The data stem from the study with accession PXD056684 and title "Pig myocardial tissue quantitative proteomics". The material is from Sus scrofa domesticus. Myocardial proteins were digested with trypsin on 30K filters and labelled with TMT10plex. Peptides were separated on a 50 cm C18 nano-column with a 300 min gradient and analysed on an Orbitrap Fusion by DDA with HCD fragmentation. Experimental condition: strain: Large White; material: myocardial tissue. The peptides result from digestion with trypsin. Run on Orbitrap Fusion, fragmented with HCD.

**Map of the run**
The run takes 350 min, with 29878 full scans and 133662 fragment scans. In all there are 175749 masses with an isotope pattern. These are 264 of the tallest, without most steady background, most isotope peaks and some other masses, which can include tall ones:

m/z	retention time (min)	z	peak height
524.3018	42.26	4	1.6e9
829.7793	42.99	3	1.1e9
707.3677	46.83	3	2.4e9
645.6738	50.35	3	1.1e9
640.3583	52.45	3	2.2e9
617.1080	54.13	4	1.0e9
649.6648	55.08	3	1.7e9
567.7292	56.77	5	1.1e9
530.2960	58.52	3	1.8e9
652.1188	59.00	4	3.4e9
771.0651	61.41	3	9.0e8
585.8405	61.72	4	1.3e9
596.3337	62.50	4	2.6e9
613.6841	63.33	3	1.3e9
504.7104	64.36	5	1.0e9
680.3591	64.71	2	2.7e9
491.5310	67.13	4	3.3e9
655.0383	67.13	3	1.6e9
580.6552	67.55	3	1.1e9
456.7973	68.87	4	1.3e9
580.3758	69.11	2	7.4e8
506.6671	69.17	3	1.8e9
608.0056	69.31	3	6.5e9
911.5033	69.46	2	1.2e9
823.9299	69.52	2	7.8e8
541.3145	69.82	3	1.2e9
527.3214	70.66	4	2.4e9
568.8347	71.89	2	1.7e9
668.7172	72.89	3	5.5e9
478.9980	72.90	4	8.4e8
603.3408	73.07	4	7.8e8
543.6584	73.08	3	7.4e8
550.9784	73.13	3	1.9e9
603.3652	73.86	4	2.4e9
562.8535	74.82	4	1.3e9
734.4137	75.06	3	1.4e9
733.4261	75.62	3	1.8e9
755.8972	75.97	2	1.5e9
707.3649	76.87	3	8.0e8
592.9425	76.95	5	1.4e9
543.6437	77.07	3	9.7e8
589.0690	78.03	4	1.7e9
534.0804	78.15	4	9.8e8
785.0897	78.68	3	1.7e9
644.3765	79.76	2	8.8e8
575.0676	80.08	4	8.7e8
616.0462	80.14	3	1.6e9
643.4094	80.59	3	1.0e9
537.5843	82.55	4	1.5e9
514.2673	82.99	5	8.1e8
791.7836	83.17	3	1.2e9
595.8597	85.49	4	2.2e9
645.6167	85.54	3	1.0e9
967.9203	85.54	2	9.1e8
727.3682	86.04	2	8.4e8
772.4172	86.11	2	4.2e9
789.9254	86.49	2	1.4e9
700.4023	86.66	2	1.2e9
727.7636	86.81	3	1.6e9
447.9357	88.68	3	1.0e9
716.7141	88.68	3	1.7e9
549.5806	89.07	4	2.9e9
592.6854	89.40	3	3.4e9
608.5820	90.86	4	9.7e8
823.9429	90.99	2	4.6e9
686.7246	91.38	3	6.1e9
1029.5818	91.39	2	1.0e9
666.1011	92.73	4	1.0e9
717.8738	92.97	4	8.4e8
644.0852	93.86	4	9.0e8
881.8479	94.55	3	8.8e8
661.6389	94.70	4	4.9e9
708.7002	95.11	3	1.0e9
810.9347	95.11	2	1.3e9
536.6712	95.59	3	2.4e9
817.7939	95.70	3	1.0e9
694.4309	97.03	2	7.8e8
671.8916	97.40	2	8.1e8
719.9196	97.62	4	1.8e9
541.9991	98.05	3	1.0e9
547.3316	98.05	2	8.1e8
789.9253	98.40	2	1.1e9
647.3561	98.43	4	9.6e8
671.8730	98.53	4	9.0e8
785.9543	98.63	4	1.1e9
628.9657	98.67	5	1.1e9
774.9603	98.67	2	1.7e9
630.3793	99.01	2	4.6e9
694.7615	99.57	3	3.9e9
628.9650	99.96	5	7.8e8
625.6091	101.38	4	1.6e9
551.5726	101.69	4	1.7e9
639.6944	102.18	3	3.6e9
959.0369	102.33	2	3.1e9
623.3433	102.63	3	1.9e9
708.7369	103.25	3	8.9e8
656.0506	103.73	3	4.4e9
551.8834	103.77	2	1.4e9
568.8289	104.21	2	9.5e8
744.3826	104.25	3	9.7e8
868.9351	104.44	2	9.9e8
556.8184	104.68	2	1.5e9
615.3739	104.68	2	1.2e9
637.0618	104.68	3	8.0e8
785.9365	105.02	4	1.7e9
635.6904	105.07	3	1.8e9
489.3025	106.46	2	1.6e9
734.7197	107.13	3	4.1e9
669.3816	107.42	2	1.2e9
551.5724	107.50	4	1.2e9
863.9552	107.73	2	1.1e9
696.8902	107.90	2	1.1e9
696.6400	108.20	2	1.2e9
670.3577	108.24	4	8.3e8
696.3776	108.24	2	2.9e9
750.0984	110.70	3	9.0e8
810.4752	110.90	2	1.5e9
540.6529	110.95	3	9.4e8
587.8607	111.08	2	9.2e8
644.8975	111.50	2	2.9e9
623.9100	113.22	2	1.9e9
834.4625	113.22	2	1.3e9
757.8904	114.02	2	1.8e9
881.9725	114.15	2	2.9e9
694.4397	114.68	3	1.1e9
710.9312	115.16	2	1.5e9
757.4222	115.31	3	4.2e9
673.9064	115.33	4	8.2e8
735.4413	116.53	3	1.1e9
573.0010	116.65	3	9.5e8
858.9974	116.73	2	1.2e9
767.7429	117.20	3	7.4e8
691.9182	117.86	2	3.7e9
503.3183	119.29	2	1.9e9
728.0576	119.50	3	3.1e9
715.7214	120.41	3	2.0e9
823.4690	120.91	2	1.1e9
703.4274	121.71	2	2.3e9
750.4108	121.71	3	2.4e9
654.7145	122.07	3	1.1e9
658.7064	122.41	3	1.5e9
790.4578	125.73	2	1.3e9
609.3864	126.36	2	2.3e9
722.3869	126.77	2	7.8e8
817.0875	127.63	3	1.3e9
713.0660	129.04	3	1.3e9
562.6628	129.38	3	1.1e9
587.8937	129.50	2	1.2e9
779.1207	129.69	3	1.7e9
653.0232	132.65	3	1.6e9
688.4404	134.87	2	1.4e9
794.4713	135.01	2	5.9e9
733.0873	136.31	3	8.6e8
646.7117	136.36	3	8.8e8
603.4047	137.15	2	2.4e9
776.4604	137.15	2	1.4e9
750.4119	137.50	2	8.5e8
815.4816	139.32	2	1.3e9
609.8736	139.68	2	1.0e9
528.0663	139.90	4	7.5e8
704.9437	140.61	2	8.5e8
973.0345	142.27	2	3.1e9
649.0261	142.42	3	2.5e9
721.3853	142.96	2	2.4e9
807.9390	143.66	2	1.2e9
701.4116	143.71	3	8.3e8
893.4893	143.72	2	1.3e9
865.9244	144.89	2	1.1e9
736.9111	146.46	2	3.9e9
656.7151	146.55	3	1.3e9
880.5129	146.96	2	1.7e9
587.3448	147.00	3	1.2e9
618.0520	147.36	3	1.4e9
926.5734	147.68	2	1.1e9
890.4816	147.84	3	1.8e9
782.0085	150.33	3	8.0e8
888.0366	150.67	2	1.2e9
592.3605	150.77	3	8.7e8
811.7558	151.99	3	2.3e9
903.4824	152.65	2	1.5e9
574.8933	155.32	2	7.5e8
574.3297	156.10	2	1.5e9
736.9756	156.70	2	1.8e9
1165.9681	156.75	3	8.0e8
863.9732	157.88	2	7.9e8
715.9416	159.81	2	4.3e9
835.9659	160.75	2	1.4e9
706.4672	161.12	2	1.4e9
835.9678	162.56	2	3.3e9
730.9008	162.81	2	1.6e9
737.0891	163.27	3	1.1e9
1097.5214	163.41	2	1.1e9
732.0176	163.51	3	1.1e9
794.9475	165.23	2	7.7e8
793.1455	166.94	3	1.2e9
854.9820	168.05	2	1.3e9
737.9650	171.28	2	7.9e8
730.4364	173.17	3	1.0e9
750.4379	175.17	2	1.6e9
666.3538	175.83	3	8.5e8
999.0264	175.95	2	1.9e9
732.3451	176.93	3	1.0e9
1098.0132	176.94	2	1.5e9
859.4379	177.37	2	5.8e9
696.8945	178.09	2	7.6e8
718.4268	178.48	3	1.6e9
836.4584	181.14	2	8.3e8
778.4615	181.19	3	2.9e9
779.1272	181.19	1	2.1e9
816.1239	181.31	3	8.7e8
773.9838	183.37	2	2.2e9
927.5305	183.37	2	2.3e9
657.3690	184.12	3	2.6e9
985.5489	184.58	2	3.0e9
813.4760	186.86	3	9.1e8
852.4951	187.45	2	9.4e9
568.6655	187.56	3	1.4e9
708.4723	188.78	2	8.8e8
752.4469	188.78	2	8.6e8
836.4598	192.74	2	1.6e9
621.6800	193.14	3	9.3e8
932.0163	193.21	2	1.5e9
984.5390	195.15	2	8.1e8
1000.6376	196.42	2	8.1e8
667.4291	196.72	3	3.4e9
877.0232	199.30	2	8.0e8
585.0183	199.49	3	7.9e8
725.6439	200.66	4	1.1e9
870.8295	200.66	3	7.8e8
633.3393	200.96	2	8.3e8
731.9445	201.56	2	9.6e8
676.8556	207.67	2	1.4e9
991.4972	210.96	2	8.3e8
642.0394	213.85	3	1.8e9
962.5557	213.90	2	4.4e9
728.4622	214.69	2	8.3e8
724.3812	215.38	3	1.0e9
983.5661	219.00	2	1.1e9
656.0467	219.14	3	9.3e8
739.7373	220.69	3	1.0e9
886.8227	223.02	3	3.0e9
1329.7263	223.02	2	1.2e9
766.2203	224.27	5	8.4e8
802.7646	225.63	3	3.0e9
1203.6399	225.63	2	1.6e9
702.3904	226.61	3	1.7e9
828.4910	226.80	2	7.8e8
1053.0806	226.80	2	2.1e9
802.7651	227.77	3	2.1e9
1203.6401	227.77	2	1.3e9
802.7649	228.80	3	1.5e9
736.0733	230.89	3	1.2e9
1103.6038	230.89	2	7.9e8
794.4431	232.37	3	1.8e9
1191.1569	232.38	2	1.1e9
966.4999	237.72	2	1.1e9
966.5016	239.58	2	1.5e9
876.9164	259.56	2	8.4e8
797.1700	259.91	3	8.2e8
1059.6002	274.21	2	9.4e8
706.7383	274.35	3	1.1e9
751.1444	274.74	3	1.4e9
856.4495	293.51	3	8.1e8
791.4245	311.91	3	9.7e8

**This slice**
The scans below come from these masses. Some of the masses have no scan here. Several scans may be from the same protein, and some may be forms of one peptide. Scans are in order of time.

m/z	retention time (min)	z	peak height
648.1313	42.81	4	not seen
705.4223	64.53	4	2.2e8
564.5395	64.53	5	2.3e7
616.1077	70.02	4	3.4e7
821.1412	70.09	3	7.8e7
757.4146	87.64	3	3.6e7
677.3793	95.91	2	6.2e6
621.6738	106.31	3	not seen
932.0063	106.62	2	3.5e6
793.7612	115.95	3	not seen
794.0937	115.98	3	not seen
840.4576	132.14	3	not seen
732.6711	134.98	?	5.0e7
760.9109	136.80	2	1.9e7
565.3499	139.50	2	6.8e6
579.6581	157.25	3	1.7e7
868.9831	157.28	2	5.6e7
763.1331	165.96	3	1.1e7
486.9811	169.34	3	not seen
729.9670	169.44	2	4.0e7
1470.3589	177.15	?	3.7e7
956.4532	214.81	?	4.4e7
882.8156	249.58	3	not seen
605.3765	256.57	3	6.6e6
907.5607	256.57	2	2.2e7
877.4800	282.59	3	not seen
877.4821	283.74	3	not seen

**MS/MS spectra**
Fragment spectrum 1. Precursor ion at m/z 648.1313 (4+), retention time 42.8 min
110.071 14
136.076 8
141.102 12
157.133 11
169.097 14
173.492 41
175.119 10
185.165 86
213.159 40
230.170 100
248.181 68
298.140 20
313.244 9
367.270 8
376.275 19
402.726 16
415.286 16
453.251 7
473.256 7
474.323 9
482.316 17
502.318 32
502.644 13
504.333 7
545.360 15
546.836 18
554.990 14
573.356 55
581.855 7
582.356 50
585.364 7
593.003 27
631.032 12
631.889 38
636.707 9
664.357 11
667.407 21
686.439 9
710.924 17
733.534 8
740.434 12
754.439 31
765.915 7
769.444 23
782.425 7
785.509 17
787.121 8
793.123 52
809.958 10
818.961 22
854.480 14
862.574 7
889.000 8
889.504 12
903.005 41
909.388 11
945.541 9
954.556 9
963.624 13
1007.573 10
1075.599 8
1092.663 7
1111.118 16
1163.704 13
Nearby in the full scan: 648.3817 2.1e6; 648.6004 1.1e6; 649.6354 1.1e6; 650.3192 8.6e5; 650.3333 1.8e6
Peptide call: VLASGK[TMT6plex]PAESSAVAETEK[TMT6plex]K[TMT6plex] [confident]
Source protein: NADH dehydrogenase [ubiquinone] 1 alpha subcomplex subunit 7 (NDUFA7, A0A8W4F7N8)
Explained peaks: {"376.275": "y1+ +K[TMT6plex]", "733.534": "y2+ +K[TMT6plex]", "367.270": "y2++", "862.574": "y3+ +E", "963.624": "y4+ +T", "482.316": "y4++", "1092.663": "y5+ +E", "546.836": "y5++", "1163.704": "y6+ +A", "582.356": "y6++", "631.889": "y7++ +V", "667.407": "y8++ +A", "710.924": "y9++ +S", "754.439": "y10++ +S", "818.961": "y11++ +E", "854.480": "y12++ +A", "903.005": "y13++ +P", "740.434": "y15+++ +GK[TMT6plex]", "769.444": "y16+++ +S", "793.123": "y17+++ +A", "213.159": "b2+ +VL", "785.509": "b6+", "573.356": "y6-H2O++", "809.958": "y11-H2O++", "185.165": "a2+", "141.102": "int PA-CO", "169.097": "int PA", "298.140": "int PAE", "415.286": "int GK[TMT6plex]", "502.318": "int SGK[TMT6plex]", "230.170": "cleaved tag"}

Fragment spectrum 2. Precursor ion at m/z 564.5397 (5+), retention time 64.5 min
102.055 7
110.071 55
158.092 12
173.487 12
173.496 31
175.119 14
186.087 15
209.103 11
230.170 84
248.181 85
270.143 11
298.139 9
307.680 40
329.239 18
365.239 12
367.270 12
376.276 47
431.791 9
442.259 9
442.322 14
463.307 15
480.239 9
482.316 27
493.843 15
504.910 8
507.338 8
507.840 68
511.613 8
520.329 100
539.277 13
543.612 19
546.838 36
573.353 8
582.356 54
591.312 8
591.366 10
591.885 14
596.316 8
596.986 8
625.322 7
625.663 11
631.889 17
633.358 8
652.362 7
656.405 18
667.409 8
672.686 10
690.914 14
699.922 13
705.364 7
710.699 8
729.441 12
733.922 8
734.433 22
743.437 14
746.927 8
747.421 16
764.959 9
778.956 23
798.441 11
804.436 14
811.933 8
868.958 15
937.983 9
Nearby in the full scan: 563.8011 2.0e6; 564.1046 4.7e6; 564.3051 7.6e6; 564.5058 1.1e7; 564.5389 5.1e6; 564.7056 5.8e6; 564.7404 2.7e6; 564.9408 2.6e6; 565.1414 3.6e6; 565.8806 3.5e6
Relative to scan 1, the neutral mass is about 229.17 Da heavier. Shared peaks include that scan's y1+, y2++, y4++, y5++, y6++, y7++ and y8++. Shifted by that mass: that scan's b2+ to 442.322.
Peptide call: [TMT6plex]-VLASGK[TMT6plex]PAESSAVAETEK[TMT6plex]K[TMT6plex] [confident]
Source protein: NADH dehydrogenase [ubiquinone] 1 alpha subcomplex subunit 7 (NDUFA7, A0A8W4F7N8)
Explained peaks: {"376.276": "y1+ +K[TMT6plex]", "367.270": "y2++ +K[TMT6plex]", "431.791": "y3++ +E", "482.316": "y4++ +T", "546.838": "y5++ +E", "582.356": "y6++ +A", "631.889": "y7++ +V", "667.409": "y8++ +A", "329.239": "b1+ +[TMT6plex]-V", "442.322": "b2+ +L", "507.840": "b6++", "591.885": "b8++ +PA", "656.405": "b9++ +E", "699.922": "b10++ +S", "743.437": "b11++ +S", "778.956": "b12++ +A", "573.353": "y6-H2O++", "690.914": "b10-H2O++", "734.433": "b11-H2O++", "298.139": "int PAE", "102.055": "Imm-E", "230.170": "cleaved tag"}

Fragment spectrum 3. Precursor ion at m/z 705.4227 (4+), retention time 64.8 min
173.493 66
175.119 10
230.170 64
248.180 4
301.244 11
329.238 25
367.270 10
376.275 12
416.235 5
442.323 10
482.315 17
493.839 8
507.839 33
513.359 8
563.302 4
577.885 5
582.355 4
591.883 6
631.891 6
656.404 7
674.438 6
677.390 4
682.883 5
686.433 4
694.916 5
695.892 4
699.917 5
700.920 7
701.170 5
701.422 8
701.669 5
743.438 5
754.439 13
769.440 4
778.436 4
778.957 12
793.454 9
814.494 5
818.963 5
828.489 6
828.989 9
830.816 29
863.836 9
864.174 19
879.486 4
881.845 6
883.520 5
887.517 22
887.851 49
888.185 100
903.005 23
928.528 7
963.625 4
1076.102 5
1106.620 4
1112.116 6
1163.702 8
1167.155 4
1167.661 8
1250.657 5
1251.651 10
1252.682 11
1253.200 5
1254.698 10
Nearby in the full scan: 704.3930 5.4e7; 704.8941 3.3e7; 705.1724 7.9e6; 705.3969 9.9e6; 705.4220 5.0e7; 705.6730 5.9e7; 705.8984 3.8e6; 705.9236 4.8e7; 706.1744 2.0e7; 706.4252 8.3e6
Same neutral mass as scan 2, in a different charge state and at about the same time. Recurring here: that scan's b10++, b11++, b12++, y1+, y2++, y4++, y6++ and y7++.
Peptide call: [TMT6plex]-VLASGK[TMT6plex]PAESSAVAETEK[TMT6plex]K[TMT6plex] [confident]
Source protein: NADH dehydrogenase [ubiquinone] 1 alpha subcomplex subunit 7 (NDUFA7, A0A8W4F7N8)
Explained peaks: {"376.275": "y1+ +K[TMT6plex]", "367.270": "y2++ +K[TMT6plex]", "963.625": "y4+ +TE", "482.315": "y4++", "1163.702": "y6+ +AE", "582.355": "y6++", "631.891": "y7++ +V", "754.439": "y10++ +SSA", "818.963": "y11++ +E", "903.005": "y13++ +PA", "769.440": "y16+++ +SGK[TMT6plex]", "830.816": "y18+++ +LA", "329.238": "b1+ +[TMT6plex]-V", "442.323": "b2+ +L", "513.359": "b3+ +A", "507.839": "b6++ +SGK[TMT6plex]", "591.883": "b8++ +PA", "656.404": "b9++ +E", "699.917": "b10++ +S", "743.438": "b11++ +S", "778.957": "b12++ +A", "828.489": "b13++ +V", "928.528": "b15++ +AE", "301.244": "a1+", "700.920": "p-H2O++++", "701.170": "p-NH3++++", "230.170": "cleaved tag", "701.422": "p-NH3++++ iso1", "701.669": "p-NH3++++ iso2", "828.989": "b13++ iso1"}

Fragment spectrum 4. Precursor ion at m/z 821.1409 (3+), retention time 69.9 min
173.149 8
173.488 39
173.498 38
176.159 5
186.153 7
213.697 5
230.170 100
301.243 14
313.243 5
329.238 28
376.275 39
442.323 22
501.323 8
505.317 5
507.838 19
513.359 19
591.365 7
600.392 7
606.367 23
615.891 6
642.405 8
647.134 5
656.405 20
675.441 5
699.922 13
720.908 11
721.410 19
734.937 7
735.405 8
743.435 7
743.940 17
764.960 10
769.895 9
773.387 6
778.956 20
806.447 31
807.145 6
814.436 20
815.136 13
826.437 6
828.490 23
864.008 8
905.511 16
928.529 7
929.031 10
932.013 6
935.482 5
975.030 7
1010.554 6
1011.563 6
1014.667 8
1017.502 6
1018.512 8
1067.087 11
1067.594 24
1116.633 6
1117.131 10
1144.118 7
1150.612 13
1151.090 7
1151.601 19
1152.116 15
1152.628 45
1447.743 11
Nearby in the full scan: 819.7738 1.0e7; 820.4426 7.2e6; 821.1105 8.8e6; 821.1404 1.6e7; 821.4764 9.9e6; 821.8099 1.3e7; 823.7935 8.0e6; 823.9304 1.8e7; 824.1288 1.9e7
Relative to scan 3, this peptide measures about 357.26 Da lighter. The peaks in common include scan 3's b6++, b9++, b10++, b11++, b12++, b13++, b15++ and y1+. Shifted by that mass: that scan's y4+ to 606.367 (y3+ here), y6+ to 806.447 (y5+ here).
Peptide call: [TMT6plex]-VLASGK[TMT6plex]PAESSAVAETEK[TMT6plex] [confident]
Source protein: NADH dehydrogenase [ubiquinone] 1 alpha subcomplex subunit 7 (NDUFA7, A0A8W4F7N8)
Explained peaks: {"376.275": "y1+ +K[TMT6plex]", "505.317": "y2+ +E", "606.367": "y3+ +T", "735.405": "y4+ +E", "806.447": "y5+ +A", "905.511": "y6+ +V", "1150.612": "y9+ +SSA", "1447.743": "y12+ +PAE", "975.030": "y15++ +SGK[TMT6plex]", "1010.554": "y16++ +A", "1067.087": "y17++ +L", "329.238": "b1+ +[TMT6plex]-V", "442.323": "b2+ +L", "513.359": "b3+ +A", "600.392": "b4+ +S", "1014.667": "b6+ +GK[TMT6plex]", "507.838": "b6++", "656.405": "b9++ +PAE", "699.922": "b10++ +S", "743.435": "b11++ +S", "778.956": "b12++ +A", "828.490": "b13++ +V", "864.008": "b14++ +A", "928.529": "b15++ +E", "301.243": "a1+", "815.136": "p-H2O+++", "230.170": "cleaved tag", "929.031": "b15++ iso1", "1067.594": "y17++ iso1"}

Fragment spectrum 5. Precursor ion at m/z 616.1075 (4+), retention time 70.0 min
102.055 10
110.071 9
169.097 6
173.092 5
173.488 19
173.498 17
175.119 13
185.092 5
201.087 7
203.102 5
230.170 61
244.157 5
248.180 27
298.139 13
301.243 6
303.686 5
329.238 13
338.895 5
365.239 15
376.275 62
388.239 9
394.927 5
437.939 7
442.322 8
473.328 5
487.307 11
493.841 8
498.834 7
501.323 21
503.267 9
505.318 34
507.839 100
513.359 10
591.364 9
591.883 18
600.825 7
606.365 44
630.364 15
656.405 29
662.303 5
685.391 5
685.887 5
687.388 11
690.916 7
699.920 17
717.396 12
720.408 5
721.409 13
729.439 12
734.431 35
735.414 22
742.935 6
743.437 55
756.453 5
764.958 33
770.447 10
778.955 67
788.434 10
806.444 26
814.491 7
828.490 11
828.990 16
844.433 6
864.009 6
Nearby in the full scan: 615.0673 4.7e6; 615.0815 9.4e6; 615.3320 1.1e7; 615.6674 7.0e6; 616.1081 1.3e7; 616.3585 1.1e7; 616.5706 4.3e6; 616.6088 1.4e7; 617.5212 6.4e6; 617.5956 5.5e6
Same neutral mass as scan 4, at another charge and at about the same time. The peaks in common include scan 4's b12++, b13++, b14++, y1+, y2+, y3+, y4+ and y5+.
Peptide call: [TMT6plex]-VLASGK[TMT6plex]PAESSAVAETEK[TMT6plex] [confident]
Source protein: NADH dehydrogenase [ubiquinone] 1 alpha subcomplex subunit 7 (NDUFA7, A0A8W4F7N8)
Explained peaks: {"376.275": "y1+ +K[TMT6plex]", "505.318": "y2+ +E", "606.365": "y3+ +T", "303.686": "y3++", "735.414": "y4+ +E", "806.444": "y5+ +A", "329.238": "b1+ +[TMT6plex]-V", "442.322": "b2+ +L", "513.359": "b3+ +A", "507.839": "b6++ +SGK[TMT6plex]", "591.883": "b8++ +PA", "656.405": "b9++ +E", "699.920": "b10++ +S", "743.437": "b11++ +S", "778.955": "b12++ +A", "828.490": "b13++ +V", "864.009": "b14++ +A", "487.307": "y2-H2O+", "244.157": "y2-H2O++", "717.396": "y4-H2O+", "788.434": "y5-H2O+", "498.834": "b6-H2O++", "690.916": "b10-H2O++", "734.431": "b11-H2O++", "770.447": "b12-NH3++", "301.243": "a1+", "169.097": "int PA", "173.092": "int AE-CO", "201.087": "int AE", "298.139": "int PAE", "102.055": "Imm-E", "230.170": "cleaved tag", "828.990": "b13++ iso1"}

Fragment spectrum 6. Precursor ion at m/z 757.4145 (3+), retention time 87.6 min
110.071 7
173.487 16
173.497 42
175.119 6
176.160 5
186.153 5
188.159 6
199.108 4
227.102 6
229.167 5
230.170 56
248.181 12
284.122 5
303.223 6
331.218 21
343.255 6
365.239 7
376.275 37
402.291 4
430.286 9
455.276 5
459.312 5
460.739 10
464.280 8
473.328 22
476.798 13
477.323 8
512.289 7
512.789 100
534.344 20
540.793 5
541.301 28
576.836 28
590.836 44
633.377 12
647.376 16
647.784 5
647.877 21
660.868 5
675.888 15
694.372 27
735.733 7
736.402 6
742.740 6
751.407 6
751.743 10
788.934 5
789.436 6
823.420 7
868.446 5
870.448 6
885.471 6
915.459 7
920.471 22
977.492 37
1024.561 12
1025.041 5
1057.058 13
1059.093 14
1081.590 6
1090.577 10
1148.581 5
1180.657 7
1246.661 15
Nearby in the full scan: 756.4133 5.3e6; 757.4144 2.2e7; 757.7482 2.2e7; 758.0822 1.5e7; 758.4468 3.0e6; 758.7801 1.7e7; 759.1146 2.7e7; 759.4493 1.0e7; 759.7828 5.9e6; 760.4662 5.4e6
Peptide call: [TMT6plex]-ASFGATVFAVLGFAM[Dioxidation]YK[TMT6plex] [possible]
Source protein: Ras homolog gene family member T1 (RHOT1, A0A4X1TFZ3), if the peptide is right
Explained peaks: {"376.275": "y1+ +K[TMT6plex]", "920.471": "y5+", "460.739": "y5++", "977.492": "y6+ +G", "1090.577": "y7+ +L", "1081.590": "b9+", "1180.657": "b10+ +V", "751.407": "p-H2O+++", "751.743": "p-NH3+++", "230.170": "cleaved tag"}

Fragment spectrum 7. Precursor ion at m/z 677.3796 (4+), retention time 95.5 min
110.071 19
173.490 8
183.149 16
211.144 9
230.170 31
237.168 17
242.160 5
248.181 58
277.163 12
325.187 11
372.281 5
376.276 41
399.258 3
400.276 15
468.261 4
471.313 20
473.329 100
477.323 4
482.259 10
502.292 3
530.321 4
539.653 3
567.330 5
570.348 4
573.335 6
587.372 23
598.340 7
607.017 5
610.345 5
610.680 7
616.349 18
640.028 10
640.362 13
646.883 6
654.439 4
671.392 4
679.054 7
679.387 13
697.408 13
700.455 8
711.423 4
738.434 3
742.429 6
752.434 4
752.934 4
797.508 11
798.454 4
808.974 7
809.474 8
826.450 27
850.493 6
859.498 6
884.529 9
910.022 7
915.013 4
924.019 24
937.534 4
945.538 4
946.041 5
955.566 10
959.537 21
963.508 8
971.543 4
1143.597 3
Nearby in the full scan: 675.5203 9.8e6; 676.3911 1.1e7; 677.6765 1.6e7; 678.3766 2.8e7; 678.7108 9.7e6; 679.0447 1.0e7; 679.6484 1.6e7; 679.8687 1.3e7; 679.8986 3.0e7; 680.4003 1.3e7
Peptide call: [TMT6plex]-K[TMT6plex]PPPAYSSSTSM[Oxidation]AAVIGNPK[TMT6plex] [unlikely]
Source protein: Tetratricopeptide repeat protein 28 (A0A4X1VIE4), if the peptide is right
Explained peaks: {"376.276": "y1+ +K[TMT6plex]", "473.329": "y2+ +P", "237.168": "y2++", "587.372": "y3+ +N", "573.335": "y9++", "570.348": "y3-NH3+", "230.170": "cleaved tag"}

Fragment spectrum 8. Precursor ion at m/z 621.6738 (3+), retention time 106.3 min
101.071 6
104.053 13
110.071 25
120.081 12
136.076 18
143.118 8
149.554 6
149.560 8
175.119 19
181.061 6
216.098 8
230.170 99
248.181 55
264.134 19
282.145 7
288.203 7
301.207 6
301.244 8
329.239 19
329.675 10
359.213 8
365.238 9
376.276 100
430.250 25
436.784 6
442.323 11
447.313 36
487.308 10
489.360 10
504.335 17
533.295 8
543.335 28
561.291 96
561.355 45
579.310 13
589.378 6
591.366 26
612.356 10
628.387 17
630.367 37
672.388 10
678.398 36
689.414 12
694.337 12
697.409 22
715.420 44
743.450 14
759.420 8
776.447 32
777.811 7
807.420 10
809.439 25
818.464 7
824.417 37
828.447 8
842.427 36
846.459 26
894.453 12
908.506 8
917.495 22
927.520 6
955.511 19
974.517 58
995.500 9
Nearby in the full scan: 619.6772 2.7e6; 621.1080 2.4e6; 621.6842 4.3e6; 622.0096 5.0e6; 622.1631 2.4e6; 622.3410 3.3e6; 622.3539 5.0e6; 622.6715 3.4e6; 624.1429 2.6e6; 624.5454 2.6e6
Peptide call: [TMT6plex]-EAMPPSIVMSSQK[TMT6plex] [confident]
Source protein: NADH dehydrogenase [ubiquinone] 1 alpha subcomplex subunit 7 (NDUFA7, A0A8W4F7N8)
Explained peaks: {"376.276": "y1+ +K[TMT6plex]", "504.335": "y2+ +Q", "591.366": "y3+ +S", "678.398": "y4+ +S", "809.439": "y5+ +M", "908.506": "y6+ +V", "359.213": "b1+ +[TMT6plex]-E", "430.250": "b2+ +A", "561.291": "b3+ +M", "842.427": "b6+ +PPS", "955.511": "b7+ +I", "487.308": "y2-NH3+", "824.417": "b6-H2O+", "533.295": "a3+", "927.520": "a7+", "264.134": "int PPS-H2O", "282.145": "int PPS", "101.071": "Imm-Q", "104.053": "Imm-M", "230.170": "cleaved tag"}
Likely also present: [TMT6plex]-VLGESMAGISQNAK[TMT6plex] (3+, m/z 621.68): b2+ 442.323, y2+ 447.313, y3+ 561.355, b4+ 628.387, y4+ 689.414, b5+ 715.420, y5+ 776.447, b6+ 846.459, b7+ 917.495, b8+ 974.517

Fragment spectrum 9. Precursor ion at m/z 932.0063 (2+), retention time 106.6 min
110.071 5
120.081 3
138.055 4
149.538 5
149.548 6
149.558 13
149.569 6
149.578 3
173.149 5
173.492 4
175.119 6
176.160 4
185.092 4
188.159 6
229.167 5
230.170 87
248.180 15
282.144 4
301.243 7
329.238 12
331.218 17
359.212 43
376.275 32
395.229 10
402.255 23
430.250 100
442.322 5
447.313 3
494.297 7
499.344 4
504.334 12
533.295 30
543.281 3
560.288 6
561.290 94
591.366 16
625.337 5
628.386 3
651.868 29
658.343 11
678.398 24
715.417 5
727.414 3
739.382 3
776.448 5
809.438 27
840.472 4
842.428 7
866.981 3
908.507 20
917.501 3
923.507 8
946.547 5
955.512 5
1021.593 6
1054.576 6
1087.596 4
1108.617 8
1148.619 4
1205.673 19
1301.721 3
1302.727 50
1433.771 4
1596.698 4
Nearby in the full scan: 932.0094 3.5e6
Same neutral mass as scan 8, in a different charge state and at about the same time. Shared peaks include scan 8's b6+, b7+, y1+, y2+, y3+, y4+, y5+ and y6+.
Peptide call: [TMT6plex]-EAMPPSIVMSSQK[TMT6plex] [confident]
Source protein: NADH dehydrogenase [ubiquinone] 1 alpha subcomplex subunit 7 (NDUFA7, A0A8W4F7N8)
Explained peaks: {"376.275": "y1+ +K[TMT6plex]", "504.334": "y2+ +Q", "591.366": "y3+ +S", "678.398": "y4+ +S", "809.438": "y5+ +M", "908.507": "y6+ +V", "1021.593": "y7+ +I", "1108.617": "y8+ +S", "1205.673": "y9+ +P", "1302.727": "y10+ +P", "651.868": "y10++", "1433.771": "y11+ +M", "359.212": "b1+ +[TMT6plex]-E", "430.250": "b2+ +A", "561.290": "b3+ +M", "658.343": "b4+ +P", "842.428": "b6+ +PS", "955.512": "b7+ +I", "1054.576": "b8+ +V", "543.281": "b3-H2O+", "331.218": "a1+", "402.255": "a2+", "533.295": "a3+", "185.092": "int PS", "282.144": "int PPS", "395.229": "int PPSI", "494.297": "int PPSIV", "625.337": "int PPSIVM", "230.170": "cleaved tag"}

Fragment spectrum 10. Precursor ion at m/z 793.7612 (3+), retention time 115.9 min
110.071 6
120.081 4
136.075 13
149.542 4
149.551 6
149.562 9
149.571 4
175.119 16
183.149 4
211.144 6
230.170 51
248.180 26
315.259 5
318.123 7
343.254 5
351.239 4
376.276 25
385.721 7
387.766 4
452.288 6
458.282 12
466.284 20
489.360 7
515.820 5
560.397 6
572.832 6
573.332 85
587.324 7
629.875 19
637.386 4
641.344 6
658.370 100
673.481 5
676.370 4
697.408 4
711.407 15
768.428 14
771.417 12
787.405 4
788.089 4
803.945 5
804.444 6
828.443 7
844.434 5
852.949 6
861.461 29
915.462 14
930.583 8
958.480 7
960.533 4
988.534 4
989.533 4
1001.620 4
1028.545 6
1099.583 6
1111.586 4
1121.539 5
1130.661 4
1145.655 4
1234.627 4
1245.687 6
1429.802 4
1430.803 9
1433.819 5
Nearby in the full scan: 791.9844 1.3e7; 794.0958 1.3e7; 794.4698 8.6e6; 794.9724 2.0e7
Peptide call: [TMT6plex]-NK[TMT6plex]TEVDLYNADPLIC[Carbamidomethyl]R [confident]
Source protein: Monoglyceride lipase (MGLL, A0A4X1TW10)
Explained peaks: {"175.119": "y1+ +R", "658.370": "y5+", "844.434": "y7+ +AD", "958.480": "y8+ +N", "1121.539": "y9+ +Y", "1234.627": "y10+ +L", "351.239": "b2++ +[TMT6plex]-NK[TMT6plex]", "466.284": "b4++ +TE", "515.820": "b5++ +V", "1145.655": "b6+ +D", "573.332": "b6++", "629.875": "b7++ +L", "711.407": "b8++ +Y", "768.428": "b9++ +N", "803.945": "b10++ +A", "861.461": "b11++ +D", "318.123": "y2-NH3+", "641.344": "y5-NH3+", "852.949": "b11-NH3++", "673.481": "a2+", "788.089": "p-NH3+++", "183.149": "int PL-CO", "211.144": "int PL", "136.075": "Imm-Y", "230.170": "cleaved tag", "804.444": "b10++ iso1"}

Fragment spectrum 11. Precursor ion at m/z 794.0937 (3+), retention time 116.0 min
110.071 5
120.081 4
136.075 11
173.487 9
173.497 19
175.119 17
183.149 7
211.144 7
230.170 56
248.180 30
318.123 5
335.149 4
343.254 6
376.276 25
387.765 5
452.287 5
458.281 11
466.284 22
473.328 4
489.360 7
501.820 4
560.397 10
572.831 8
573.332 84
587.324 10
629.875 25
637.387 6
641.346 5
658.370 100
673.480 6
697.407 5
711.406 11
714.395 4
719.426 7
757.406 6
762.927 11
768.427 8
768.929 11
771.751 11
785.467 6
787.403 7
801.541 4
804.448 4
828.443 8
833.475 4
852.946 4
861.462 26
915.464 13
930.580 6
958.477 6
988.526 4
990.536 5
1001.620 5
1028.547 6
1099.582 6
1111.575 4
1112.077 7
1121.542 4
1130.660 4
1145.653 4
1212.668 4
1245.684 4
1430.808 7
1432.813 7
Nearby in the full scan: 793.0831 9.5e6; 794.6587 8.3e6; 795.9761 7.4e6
Peptide call: [TMT6plex]-NK[TMT6plex]TEVDLYNADPLIC[Carbamidomethyl]R picked at isotope +1 [confident]
Source protein: Monoglyceride lipase (MGLL, A0A4X1TW10)
Explained peaks: {"175.119": "y1+ +R", "335.149": "y2+ +C[Carbamidomethyl]", "658.370": "y5+ +PLI", "958.477": "y8+ +NAD", "1121.542": "y9+ +Y", "466.284": "b4++", "1145.653": "b6+ +VD", "573.332": "b6++", "629.875": "b7++ +L", "711.406": "b8++ +Y", "768.427": "b9++ +N", "861.462": "b11++ +AD", "318.123": "y2-NH3+", "641.346": "y5-NH3+", "852.946": "b11-NH3++", "673.480": "a2+", "183.149": "int PL-CO", "211.144": "int PL", "136.075": "Imm-Y", "230.170": "cleaved tag", "768.929": "b9++ iso1"}

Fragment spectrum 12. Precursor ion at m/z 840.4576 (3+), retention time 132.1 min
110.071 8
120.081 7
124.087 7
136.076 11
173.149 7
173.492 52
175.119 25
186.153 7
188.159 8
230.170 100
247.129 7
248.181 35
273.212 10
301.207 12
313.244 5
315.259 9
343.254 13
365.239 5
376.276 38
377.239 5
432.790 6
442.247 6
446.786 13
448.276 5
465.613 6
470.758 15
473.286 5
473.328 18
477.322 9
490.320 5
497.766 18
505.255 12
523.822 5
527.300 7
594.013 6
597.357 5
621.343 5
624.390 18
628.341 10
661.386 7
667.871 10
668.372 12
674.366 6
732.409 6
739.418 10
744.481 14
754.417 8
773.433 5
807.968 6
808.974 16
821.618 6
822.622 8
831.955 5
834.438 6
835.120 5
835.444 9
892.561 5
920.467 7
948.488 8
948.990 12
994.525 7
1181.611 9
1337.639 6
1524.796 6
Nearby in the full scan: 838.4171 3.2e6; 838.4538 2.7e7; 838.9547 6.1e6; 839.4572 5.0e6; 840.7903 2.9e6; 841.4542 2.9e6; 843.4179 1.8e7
Peptide call: [TMT6plex]-AFSK[TMT6plex]PGFQGEC[Carbamidomethyl]IDFTK[TMT6plex] [confident]
Source protein: Crystallin beta-gamma domain containing 3 (CRYBG3, A0A8D1A1Y1)
Explained peaks: {"376.276": "y1+ +K[TMT6plex]", "477.322": "y2+ +T", "624.390": "y3+ +F", "739.418": "y4+ +D", "301.207": "b1+ +[TMT6plex]-A", "448.276": "b2+ +F", "892.561": "b4+ +SK[TMT6plex]", "446.786": "b4++", "523.822": "b6++ +PG", "597.357": "b7++ +F", "661.386": "b8++ +Q", "754.417": "b10++ +GE", "834.438": "b11++ +C[Carbamidomethyl]", "948.488": "b13++ +ID", "994.525": "y6-H2O+", "497.766": "y6-H2O++", "273.212": "a1+", "120.081": "Imm-F", "230.170": "cleaved tag", "948.990": "b13++ iso1"}

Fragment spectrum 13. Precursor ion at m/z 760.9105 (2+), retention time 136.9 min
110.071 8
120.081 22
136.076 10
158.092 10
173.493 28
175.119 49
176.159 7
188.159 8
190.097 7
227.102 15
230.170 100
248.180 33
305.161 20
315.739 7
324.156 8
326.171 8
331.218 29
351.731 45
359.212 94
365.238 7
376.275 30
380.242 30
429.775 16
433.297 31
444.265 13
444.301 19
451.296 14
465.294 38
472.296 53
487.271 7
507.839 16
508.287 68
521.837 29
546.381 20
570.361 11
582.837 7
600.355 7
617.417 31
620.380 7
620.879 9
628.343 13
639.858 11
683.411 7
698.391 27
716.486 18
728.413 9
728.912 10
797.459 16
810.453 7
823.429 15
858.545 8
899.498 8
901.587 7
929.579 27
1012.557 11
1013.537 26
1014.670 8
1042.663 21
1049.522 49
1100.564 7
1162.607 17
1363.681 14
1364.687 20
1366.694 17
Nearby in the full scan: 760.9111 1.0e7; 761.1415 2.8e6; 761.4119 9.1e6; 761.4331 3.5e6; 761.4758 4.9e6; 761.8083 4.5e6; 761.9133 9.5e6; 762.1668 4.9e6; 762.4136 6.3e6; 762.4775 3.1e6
Peptide call: [TMT6plex]-ELPEVTDSVFR [confident]
Source protein: Monoglyceride lipase (MGLL, A0A4X1TW10)
Explained peaks: {"175.119": "y1+ +R", "508.287": "y4+ +SVF", "823.429": "y7+ +VTD", "1049.522": "y9+ +PE", "1162.607": "y10+ +L", "359.212": "b1+ +[TMT6plex]-E", "472.296": "b2+ +L", "698.391": "b4+ +PE", "797.459": "b5+ +V", "1013.537": "b7+ +TD", "1100.564": "b8+ +S", "158.092": "y1-NH3+", "305.161": "y2-NH3+", "331.218": "a1+", "444.301": "a2+", "326.171": "int PEV", "120.081": "Imm-F", "230.170": "cleaved tag"}
Likely also present: [TMT6plex]-GK[TMT6plex]DVALPPETVVALGK[TMT6plex] (3+, m/z 761.14): y1+ 376.275, y2+ 433.297, y3+ 546.381, y4+ 617.417, y5+ 716.486, b4+ 858.545, b5+ 929.579, b6+ 1042.663

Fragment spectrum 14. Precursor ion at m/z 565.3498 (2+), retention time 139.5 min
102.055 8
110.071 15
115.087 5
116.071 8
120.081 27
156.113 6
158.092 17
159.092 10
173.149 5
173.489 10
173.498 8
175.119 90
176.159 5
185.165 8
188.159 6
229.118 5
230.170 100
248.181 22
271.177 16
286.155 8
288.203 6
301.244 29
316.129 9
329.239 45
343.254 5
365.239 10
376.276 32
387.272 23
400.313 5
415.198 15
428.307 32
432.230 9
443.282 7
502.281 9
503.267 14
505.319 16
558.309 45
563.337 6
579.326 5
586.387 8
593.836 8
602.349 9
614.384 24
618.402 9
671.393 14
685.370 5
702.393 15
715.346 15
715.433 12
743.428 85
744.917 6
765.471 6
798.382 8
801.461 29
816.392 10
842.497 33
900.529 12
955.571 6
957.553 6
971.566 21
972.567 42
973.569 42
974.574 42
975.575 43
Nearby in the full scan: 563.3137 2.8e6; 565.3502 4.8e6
Peptide call: [TMT6plex]-VVWEVLR [confident]
Source protein: Kelch like family member 23 (SSB, A0A8D1RS28)
Explained peaks: {"175.119": "y1+ +R", "288.203": "y2+ +L", "387.272": "y3+ +V", "702.393": "y5+ +WE", "801.461": "y6+ +V", "329.239": "b1+ +[TMT6plex]-V", "428.307": "b2+ +V", "614.384": "b3+ +W", "743.428": "b4+ +E", "842.497": "b5+ +V", "158.092": "y1-NH3+", "271.177": "y2-NH3+", "685.370": "y5-NH3+", "301.244": "a1+", "400.313": "a2+", "586.387": "a3+", "715.433": "a4+", "415.198": "int VWE", "102.055": "Imm-E", "159.092": "Imm-W", "230.170": "cleaved tag"}

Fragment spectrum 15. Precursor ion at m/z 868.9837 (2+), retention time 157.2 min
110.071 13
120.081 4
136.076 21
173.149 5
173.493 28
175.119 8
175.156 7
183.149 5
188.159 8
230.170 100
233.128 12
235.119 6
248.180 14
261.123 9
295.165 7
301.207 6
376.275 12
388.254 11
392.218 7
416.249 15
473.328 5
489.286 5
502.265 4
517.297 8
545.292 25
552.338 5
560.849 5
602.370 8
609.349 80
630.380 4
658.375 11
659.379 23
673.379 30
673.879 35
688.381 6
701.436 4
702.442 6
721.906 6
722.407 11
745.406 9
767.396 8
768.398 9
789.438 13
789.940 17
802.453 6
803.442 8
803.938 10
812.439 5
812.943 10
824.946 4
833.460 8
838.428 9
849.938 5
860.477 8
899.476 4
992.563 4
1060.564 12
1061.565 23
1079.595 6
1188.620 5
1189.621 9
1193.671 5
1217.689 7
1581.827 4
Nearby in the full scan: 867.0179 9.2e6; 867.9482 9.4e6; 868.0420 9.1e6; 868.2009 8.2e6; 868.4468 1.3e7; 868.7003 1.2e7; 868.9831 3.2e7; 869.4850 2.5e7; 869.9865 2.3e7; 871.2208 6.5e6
Peptide call: [TMT6plex]-WELSK[TMT6plex]DQPYL [confident]
Source protein: NADH dehydrogenase [ubiquinone] 1 alpha subcomplex subunit 7 (NDUFA7, A0A8W4F7N8)
Explained peaks: {"295.165": "y2+ +YL", "392.218": "y3+ +P", "992.563": "y6+ +K[TMT6plex]DQ", "1079.595": "y7+ +S", "416.249": "b1+ +[TMT6plex]-W", "545.292": "b2+ +E", "658.375": "b3+ +L", "745.406": "b4+ +S", "1217.689": "b6+ +K[TMT6plex]D", "609.349": "b6++", "673.379": "b7++ +Q", "721.906": "b8++ +P", "803.442": "b9++ +Y", "502.265": "y4-H2O+", "388.254": "a1+", "517.297": "a2+", "630.380": "a3+", "860.477": "p-NH3++", "688.381": "int SK[TMT6plex]DQ", "136.076": "Imm-Y", "230.170": "cleaved tag", "673.879": "b7++ iso1", "803.938": "b9++ iso1"}

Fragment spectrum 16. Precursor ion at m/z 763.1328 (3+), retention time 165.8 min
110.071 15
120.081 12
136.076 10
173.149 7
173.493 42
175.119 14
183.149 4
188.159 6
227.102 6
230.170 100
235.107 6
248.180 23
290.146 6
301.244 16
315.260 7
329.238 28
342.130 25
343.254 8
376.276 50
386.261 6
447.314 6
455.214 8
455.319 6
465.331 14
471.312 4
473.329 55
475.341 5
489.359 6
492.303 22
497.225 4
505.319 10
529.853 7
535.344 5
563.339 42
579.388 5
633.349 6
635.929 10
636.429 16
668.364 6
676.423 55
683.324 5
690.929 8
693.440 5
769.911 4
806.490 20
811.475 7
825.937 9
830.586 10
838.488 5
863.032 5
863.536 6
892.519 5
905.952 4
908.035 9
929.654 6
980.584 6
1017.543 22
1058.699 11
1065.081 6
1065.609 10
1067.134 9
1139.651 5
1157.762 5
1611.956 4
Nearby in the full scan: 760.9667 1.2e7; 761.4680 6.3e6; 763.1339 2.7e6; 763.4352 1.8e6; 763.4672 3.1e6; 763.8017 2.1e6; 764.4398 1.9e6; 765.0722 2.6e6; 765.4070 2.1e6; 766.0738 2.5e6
Peptide call: [TMT6plex]-VYALPEDLVEVK[TMT6plex]PK[TMT6plex] [confident]
Source protein: Plastin-3 (PLS3, A0A4X1V9E1)
Explained peaks: {"376.276": "y1+ +K[TMT6plex]", "473.329": "y2+ +P", "830.586": "y3+ +K[TMT6plex]", "929.654": "y4+ +V", "465.331": "y4++", "1058.699": "y5+ +E", "529.853": "y5++", "1157.762": "y6+ +V", "579.388": "y6++", "635.929": "y7++ +L", "693.440": "y8++ +D", "806.490": "y10++ +PE", "863.032": "y11++ +L", "329.238": "b1+ +[TMT6plex]-V", "492.303": "b2+ +Y", "563.339": "b3+ +A", "676.423": "b4+ +L", "1017.543": "b7+ +PED", "908.035": "b12++", "455.319": "y2-H2O+", "301.244": "a1+", "535.344": "a3+", "227.102": "int PE", "235.107": "int YA", "342.130": "int PED", "455.214": "int LPED", "683.324": "int PEDLVE", "136.076": "Imm-Y", "230.170": "cleaved tag", "863.536": "y11++ iso1"}

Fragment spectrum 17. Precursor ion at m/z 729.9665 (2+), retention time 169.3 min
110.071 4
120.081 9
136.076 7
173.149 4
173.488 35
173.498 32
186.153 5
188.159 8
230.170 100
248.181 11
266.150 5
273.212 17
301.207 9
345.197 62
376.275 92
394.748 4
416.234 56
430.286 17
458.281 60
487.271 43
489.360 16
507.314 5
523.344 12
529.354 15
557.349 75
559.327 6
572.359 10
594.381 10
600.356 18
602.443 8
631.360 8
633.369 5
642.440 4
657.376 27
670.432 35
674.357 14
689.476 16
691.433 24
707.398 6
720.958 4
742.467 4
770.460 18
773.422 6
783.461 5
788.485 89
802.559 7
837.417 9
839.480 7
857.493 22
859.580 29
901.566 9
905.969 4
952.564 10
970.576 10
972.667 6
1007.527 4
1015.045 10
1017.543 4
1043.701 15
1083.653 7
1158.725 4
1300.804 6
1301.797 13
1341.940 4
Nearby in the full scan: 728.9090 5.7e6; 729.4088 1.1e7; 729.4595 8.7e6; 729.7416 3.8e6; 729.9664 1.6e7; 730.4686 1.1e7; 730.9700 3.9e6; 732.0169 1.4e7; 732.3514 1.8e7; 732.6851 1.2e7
Peptide call: [TMT6plex]-ADAIGLSLIK[TMT6plex] [confident]
Source protein: Glycerol-3-phosphate dehydrogenase [NAD(+)] (GPD1, A0A8D0QB15)
Explained peaks: {"376.275": "y1+ +K[TMT6plex]", "489.360": "y2+ +I", "602.443": "y3+ +L", "689.476": "y4+ +S", "802.559": "y5+ +L", "859.580": "y6+ +G", "972.667": "y7+ +I", "1043.701": "y8+ +A", "1158.725": "y9+ +D", "301.207": "b1+ +[TMT6plex]-A", "416.234": "b2+ +D", "487.271": "b3+ +A", "600.356": "b4+ +I", "657.376": "b5+ +G", "770.460": "b6+ +L", "857.493": "b7+ +S", "970.576": "b8+ +L", "1083.653": "b9+ +I", "839.480": "b7-H2O+", "952.564": "b8-H2O+", "273.212": "a1+", "572.359": "a4+", "742.467": "a6+", "720.958": "p-H2O++", "230.170": "cleaved tag"}
Likely also present: [TMT6plex]-DLVIPPAFK[TMT6plex] (2+, m/z 729.46): b2+ 458.281, y2+ 523.344, b3+ 557.349, y3+ 594.381, b4+ 670.432, y4+ 691.433, y5+ 788.485, y6+ 901.566

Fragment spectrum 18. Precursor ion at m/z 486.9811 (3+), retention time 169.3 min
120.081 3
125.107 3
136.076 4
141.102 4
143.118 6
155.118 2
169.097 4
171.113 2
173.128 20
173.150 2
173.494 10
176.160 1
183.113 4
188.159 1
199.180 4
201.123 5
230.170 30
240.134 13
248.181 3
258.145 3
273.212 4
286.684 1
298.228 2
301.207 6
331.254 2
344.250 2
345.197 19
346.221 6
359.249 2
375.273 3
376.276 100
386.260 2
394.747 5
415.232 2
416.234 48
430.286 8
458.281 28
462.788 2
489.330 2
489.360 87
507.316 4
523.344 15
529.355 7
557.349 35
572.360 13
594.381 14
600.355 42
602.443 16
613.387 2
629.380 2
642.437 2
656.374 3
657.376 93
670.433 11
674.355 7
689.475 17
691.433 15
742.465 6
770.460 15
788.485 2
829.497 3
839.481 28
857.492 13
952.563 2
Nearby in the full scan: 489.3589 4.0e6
The same neutral mass as scan 17, at another charge and at about the same time. Shared peaks include that scan's b4+, b5+, b6+, b7+, y1+, y2+, y3+ and y4+.
Peptide call: [TMT6plex]-ADAIGLSLIK[TMT6plex] [confident]
Source protein: Glycerol-3-phosphate dehydrogenase [NAD(+)] (GPD1, A0A8D0QB15)
Explained peaks: {"376.276": "y1+ +K[TMT6plex]", "489.360": "y2+ +I", "602.443": "y3+ +L", "689.475": "y4+ +S", "301.207": "b1+ +[TMT6plex]-A", "416.234": "b2+ +D", "600.355": "b4+ +AI", "657.376": "b5+ +G", "770.460": "b6+ +L", "857.492": "b7+ +S", "359.249": "y1-NH3+", "839.481": "b7-H2O+", "952.563": "b8-H2O+", "273.212": "a1+", "572.360": "a4+", "629.380": "a5+", "742.465": "a6+", "829.497": "a7+", "143.118": "int IG-CO", "171.113": "int IG", "173.128": "int LS-CO", "183.113": "int LS-H2O", "201.123": "int LS", "240.134": "int GLS-H2O", "258.145": "int GLS", "230.170": "cleaved tag"}
Likely also present: [TMT6plex]-DLVIPPAFK[TMT6plex] (3+, m/z 486.64): b2+ 458.281, y2+ 523.344, b3+ 557.349, y3+ 594.381, b4+ 670.433, y4+ 691.433, y5+ 788.485

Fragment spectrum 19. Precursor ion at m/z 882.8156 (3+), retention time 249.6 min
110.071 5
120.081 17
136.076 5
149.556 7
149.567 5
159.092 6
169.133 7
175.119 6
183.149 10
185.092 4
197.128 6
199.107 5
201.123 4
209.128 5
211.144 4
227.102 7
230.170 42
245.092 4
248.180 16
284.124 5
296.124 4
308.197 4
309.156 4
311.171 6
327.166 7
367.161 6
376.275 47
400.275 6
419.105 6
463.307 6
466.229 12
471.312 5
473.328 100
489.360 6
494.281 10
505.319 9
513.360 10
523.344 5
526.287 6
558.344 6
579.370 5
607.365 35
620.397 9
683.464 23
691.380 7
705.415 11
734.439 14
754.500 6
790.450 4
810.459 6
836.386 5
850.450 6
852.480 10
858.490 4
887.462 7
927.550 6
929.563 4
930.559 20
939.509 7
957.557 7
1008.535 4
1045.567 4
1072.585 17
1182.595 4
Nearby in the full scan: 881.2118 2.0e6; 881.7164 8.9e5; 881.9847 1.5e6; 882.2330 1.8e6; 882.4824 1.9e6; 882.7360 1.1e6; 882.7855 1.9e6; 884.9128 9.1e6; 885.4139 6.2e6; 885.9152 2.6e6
Peptide call: [TMT6plex]-LGIPMSVLM[Oxidation]GANIANEVADEK[TMT6plex] [likely]; or [TMT6plex]-LGIPM[Oxidation]SVLMGANIANEVADEK[TMT6plex] [unlikely]
Localization is not certain.
Source protein: Glycerol-3-phosphate dehydrogenase [NAD(+)] (GPD1, A0A8D0QB15)
Explained peaks, assuming the first: {"376.275": "y1+ +K[TMT6plex]", "505.319": "y2+ +E", "691.380": "y4+ +AD", "790.450": "y5+ +V", "400.275": "b2+ +[TMT6plex]-LG", "513.360": "b3+ +I", "927.550": "b7+", "230.170": "cleaved tag"}

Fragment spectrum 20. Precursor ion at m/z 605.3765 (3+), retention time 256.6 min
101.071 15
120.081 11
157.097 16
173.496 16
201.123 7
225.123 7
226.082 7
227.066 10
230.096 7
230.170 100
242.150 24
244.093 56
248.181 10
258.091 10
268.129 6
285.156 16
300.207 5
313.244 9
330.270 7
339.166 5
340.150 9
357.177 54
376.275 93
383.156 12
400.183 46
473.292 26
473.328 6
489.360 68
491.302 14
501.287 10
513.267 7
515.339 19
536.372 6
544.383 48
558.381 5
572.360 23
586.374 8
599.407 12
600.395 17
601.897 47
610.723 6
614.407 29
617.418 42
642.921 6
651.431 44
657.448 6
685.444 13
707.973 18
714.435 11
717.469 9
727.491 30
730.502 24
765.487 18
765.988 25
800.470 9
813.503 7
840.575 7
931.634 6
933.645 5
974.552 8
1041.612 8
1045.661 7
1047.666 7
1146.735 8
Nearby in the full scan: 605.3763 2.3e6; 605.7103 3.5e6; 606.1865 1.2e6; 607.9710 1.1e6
Peptide call: [TMT6plex]-TIAVLLPC[Carbamidomethyl]LLDK[TMT6plex] [confident]
Source protein: Proteasome adapter and scaffold protein ECM29 (KIAA0368, A0A0B8RVS2)
Explained peaks: {"376.275": "y1+ +K[TMT6plex]", "491.302": "y2+ +D", "717.469": "y4+ +LL", "974.552": "y6+ +PC[Carbamidomethyl]", "515.339": "b3+ +[TMT6plex]-TIA", "614.407": "b4+ +V", "727.491": "b5+ +L", "840.575": "b6+ +L", "473.292": "y2-H2O+", "586.374": "y3-H2O+", "230.170": "cleaved tag"}

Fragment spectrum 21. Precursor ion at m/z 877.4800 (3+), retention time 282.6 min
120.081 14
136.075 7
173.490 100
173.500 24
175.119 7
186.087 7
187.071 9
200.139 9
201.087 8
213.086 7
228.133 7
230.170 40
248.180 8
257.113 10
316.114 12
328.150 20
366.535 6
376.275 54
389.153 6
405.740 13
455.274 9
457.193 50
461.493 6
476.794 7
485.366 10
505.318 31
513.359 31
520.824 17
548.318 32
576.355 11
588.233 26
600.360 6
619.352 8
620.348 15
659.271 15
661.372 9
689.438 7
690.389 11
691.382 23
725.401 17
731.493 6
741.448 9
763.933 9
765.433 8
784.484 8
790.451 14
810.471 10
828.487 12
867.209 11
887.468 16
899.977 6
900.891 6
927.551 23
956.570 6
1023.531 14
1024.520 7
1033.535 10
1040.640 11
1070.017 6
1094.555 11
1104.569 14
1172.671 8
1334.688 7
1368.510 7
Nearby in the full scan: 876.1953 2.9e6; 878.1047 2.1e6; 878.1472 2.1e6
Peptide call: [TMT6plex]-LGIPMSVLMGANIANEVADEK[TMT6plex] [confident]
Source protein: Glycerol-3-phosphate dehydrogenase [NAD(+)] (GPD1, A0A8D0QB15)
Explained peaks: {"376.275": "y1+ +K[TMT6plex]", "505.318": "y2+ +E", "620.348": "y3+ +D", "691.382": "y4+ +A", "790.451": "y5+ +V", "1033.535": "y7+ +NE", "1104.569": "y8+ +A", "513.359": "b3+ +[TMT6plex]-LGI", "741.448": "b5+ +PM", "828.487": "b6+ +S", "927.551": "b7+ +V", "1040.640": "b8+ +L", "810.471": "b6-H2O+", "485.366": "a3+", "316.114": "int ADE", "230.170": "cleaved tag"}

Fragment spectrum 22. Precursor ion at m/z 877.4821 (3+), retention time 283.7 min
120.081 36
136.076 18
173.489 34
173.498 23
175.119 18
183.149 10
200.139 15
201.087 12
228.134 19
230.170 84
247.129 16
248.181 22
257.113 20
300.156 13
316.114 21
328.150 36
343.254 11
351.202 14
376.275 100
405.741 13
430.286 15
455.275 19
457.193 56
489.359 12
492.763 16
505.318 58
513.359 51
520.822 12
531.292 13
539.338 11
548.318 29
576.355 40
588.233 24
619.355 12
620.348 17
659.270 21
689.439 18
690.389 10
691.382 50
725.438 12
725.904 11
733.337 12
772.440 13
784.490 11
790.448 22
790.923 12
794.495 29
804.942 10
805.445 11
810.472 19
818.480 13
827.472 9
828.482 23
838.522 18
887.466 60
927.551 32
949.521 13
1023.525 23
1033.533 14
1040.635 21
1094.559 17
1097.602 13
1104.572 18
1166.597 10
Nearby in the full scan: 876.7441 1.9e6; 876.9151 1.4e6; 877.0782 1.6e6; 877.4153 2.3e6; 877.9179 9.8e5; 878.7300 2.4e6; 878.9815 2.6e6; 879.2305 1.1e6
The same precursor as scan 21. Shared peaks include that scan's b8+, y1+, y2+, y3+, y4+, y5+, y7+ and y8+.
Peptide call: [TMT6plex]-LGIPMSVLMGANIANEVADEK[TMT6plex] [confident]
Source protein: Glycerol-3-phosphate dehydrogenase [NAD(+)] (GPD1, A0A8D0QB15)
Explained peaks: {"376.275": "y1+ +K[TMT6plex]", "505.318": "y2+ +E", "620.348": "y3+ +D", "691.382": "y4+ +A", "790.448": "y5+ +V", "1033.533": "y7+ +NE", "1104.572": "y8+ +A", "343.254": "b1+ +[TMT6plex]-L", "513.359": "b3+ +GI", "828.482": "b6+ +PMS", "927.551": "b7+ +V", "1040.635": "b8+ +L", "772.440": "y5-H2O+", "810.472": "b6-H2O+", "300.156": "int EVA", "316.114": "int ADE", "230.170": "cleaved tag"}

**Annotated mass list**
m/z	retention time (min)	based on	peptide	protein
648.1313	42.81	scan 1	VLASGK[TMT6plex]PAESSAVAETEK[TMT6plex]K[TMT6plex]	NDUFA7
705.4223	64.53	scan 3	[TMT6plex]-VLASGK[TMT6plex]PAESSAVAETEK[TMT6plex]K[TMT6plex]	NDUFA7
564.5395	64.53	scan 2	[TMT6plex]-VLASGK[TMT6plex]PAESSAVAETEK[TMT6plex]K[TMT6plex]	NDUFA7
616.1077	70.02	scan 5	[TMT6plex]-VLASGK[TMT6plex]PAESSAVAETEK[TMT6plex]	NDUFA7
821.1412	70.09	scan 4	[TMT6plex]-VLASGK[TMT6plex]PAESSAVAETEK[TMT6plex]	NDUFA7
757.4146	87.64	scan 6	[TMT6plex]-ASFGATVFAVLGFAM[Dioxidation]YK[TMT6plex] (only a guess)	RHOT1, if the peptide is right
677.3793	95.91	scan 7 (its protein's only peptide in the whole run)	[TMT6plex]-K[TMT6plex]PPPAYSSSTSM[Oxidation]AAVIGNPK[TMT6plex] (only a guess)	Tetratricopeptide repeat protein 28 (A0A4X1VIE4), if the peptide is right (rests on one peptide)
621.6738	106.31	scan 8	[TMT6plex]-EAMPPSIVMSSQK[TMT6plex]	NDUFA7
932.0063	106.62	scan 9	[TMT6plex]-EAMPPSIVMSSQK[TMT6plex]	NDUFA7
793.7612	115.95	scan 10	[TMT6plex]-NK[TMT6plex]TEVDLYNADPLIC[Carbamidomethyl]R	MGLL
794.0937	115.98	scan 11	[TMT6plex]-NK[TMT6plex]TEVDLYNADPLIC[Carbamidomethyl]R picked at isotope +1	MGLL
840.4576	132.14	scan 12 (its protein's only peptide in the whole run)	[TMT6plex]-AFSK[TMT6plex]PGFQGEC[Carbamidomethyl]IDFTK[TMT6plex]	CRYBG3 (rests on one peptide)
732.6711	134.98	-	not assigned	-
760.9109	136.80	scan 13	[TMT6plex]-ELPEVTDSVFR	MGLL
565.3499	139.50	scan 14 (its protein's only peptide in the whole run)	[TMT6plex]-VVWEVLR	SSB (rests on one peptide)
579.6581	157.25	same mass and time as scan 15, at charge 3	[TMT6plex]-WELSK[TMT6plex]DQPYL	NDUFA7
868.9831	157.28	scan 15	[TMT6plex]-WELSK[TMT6plex]DQPYL	NDUFA7
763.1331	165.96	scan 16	[TMT6plex]-VYALPEDLVEVK[TMT6plex]PK[TMT6plex]	PLS3
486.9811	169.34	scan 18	[TMT6plex]-ADAIGLSLIK[TMT6plex]	GPD1
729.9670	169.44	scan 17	[TMT6plex]-ADAIGLSLIK[TMT6plex]	GPD1
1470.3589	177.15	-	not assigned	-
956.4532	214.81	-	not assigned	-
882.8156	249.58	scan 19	[TMT6plex]-LGIPMSVLM[Oxidation]GANIANEVADEK[TMT6plex] (site uncertain)	GPD1
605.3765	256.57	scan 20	[TMT6plex]-TIAVLLPC[Carbamidomethyl]LLDK[TMT6plex]	Proteasome adapter and scaffold protein ECM29 (A0A0B8RVS2)
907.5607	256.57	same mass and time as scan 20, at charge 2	[TMT6plex]-TIAVLLPC[Carbamidomethyl]LLDK[TMT6plex]	Proteasome adapter and scaffold protein ECM29 (A0A0B8RVS2)
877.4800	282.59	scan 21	[TMT6plex]-LGIPMSVLMGANIANEVADEK[TMT6plex]	GPD1
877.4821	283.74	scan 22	[TMT6plex]-LGIPMSVLMGANIANEVADEK[TMT6plex]	GPD1

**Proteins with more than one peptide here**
- Scans 1, 2, 3, 4, 5, 8, 9 and 15: 4 peptides of NADH dehydrogenase [ubiquinone] 1 alpha subcomplex subunit 7 (NDUFA7, A0A8W4F7N8). These scans cover residues 62-93 and 104-113 of its 113 residues.
- Scans 10, 11 and 13: 2 peptides of Monoglyceride lipase (MGLL, A0A4X1TW10). These scans cover residues 340-355 and 427-437 of its 456 residues.
- Scans 17, 18, 19, 21 and 22: 2 peptides of Glycerol-3-phosphate dehydrogenase [NAD(+)] (GPD1, A0A8D0QB15). These scans cover residues 166-175 and 195-215 of its 404 residues.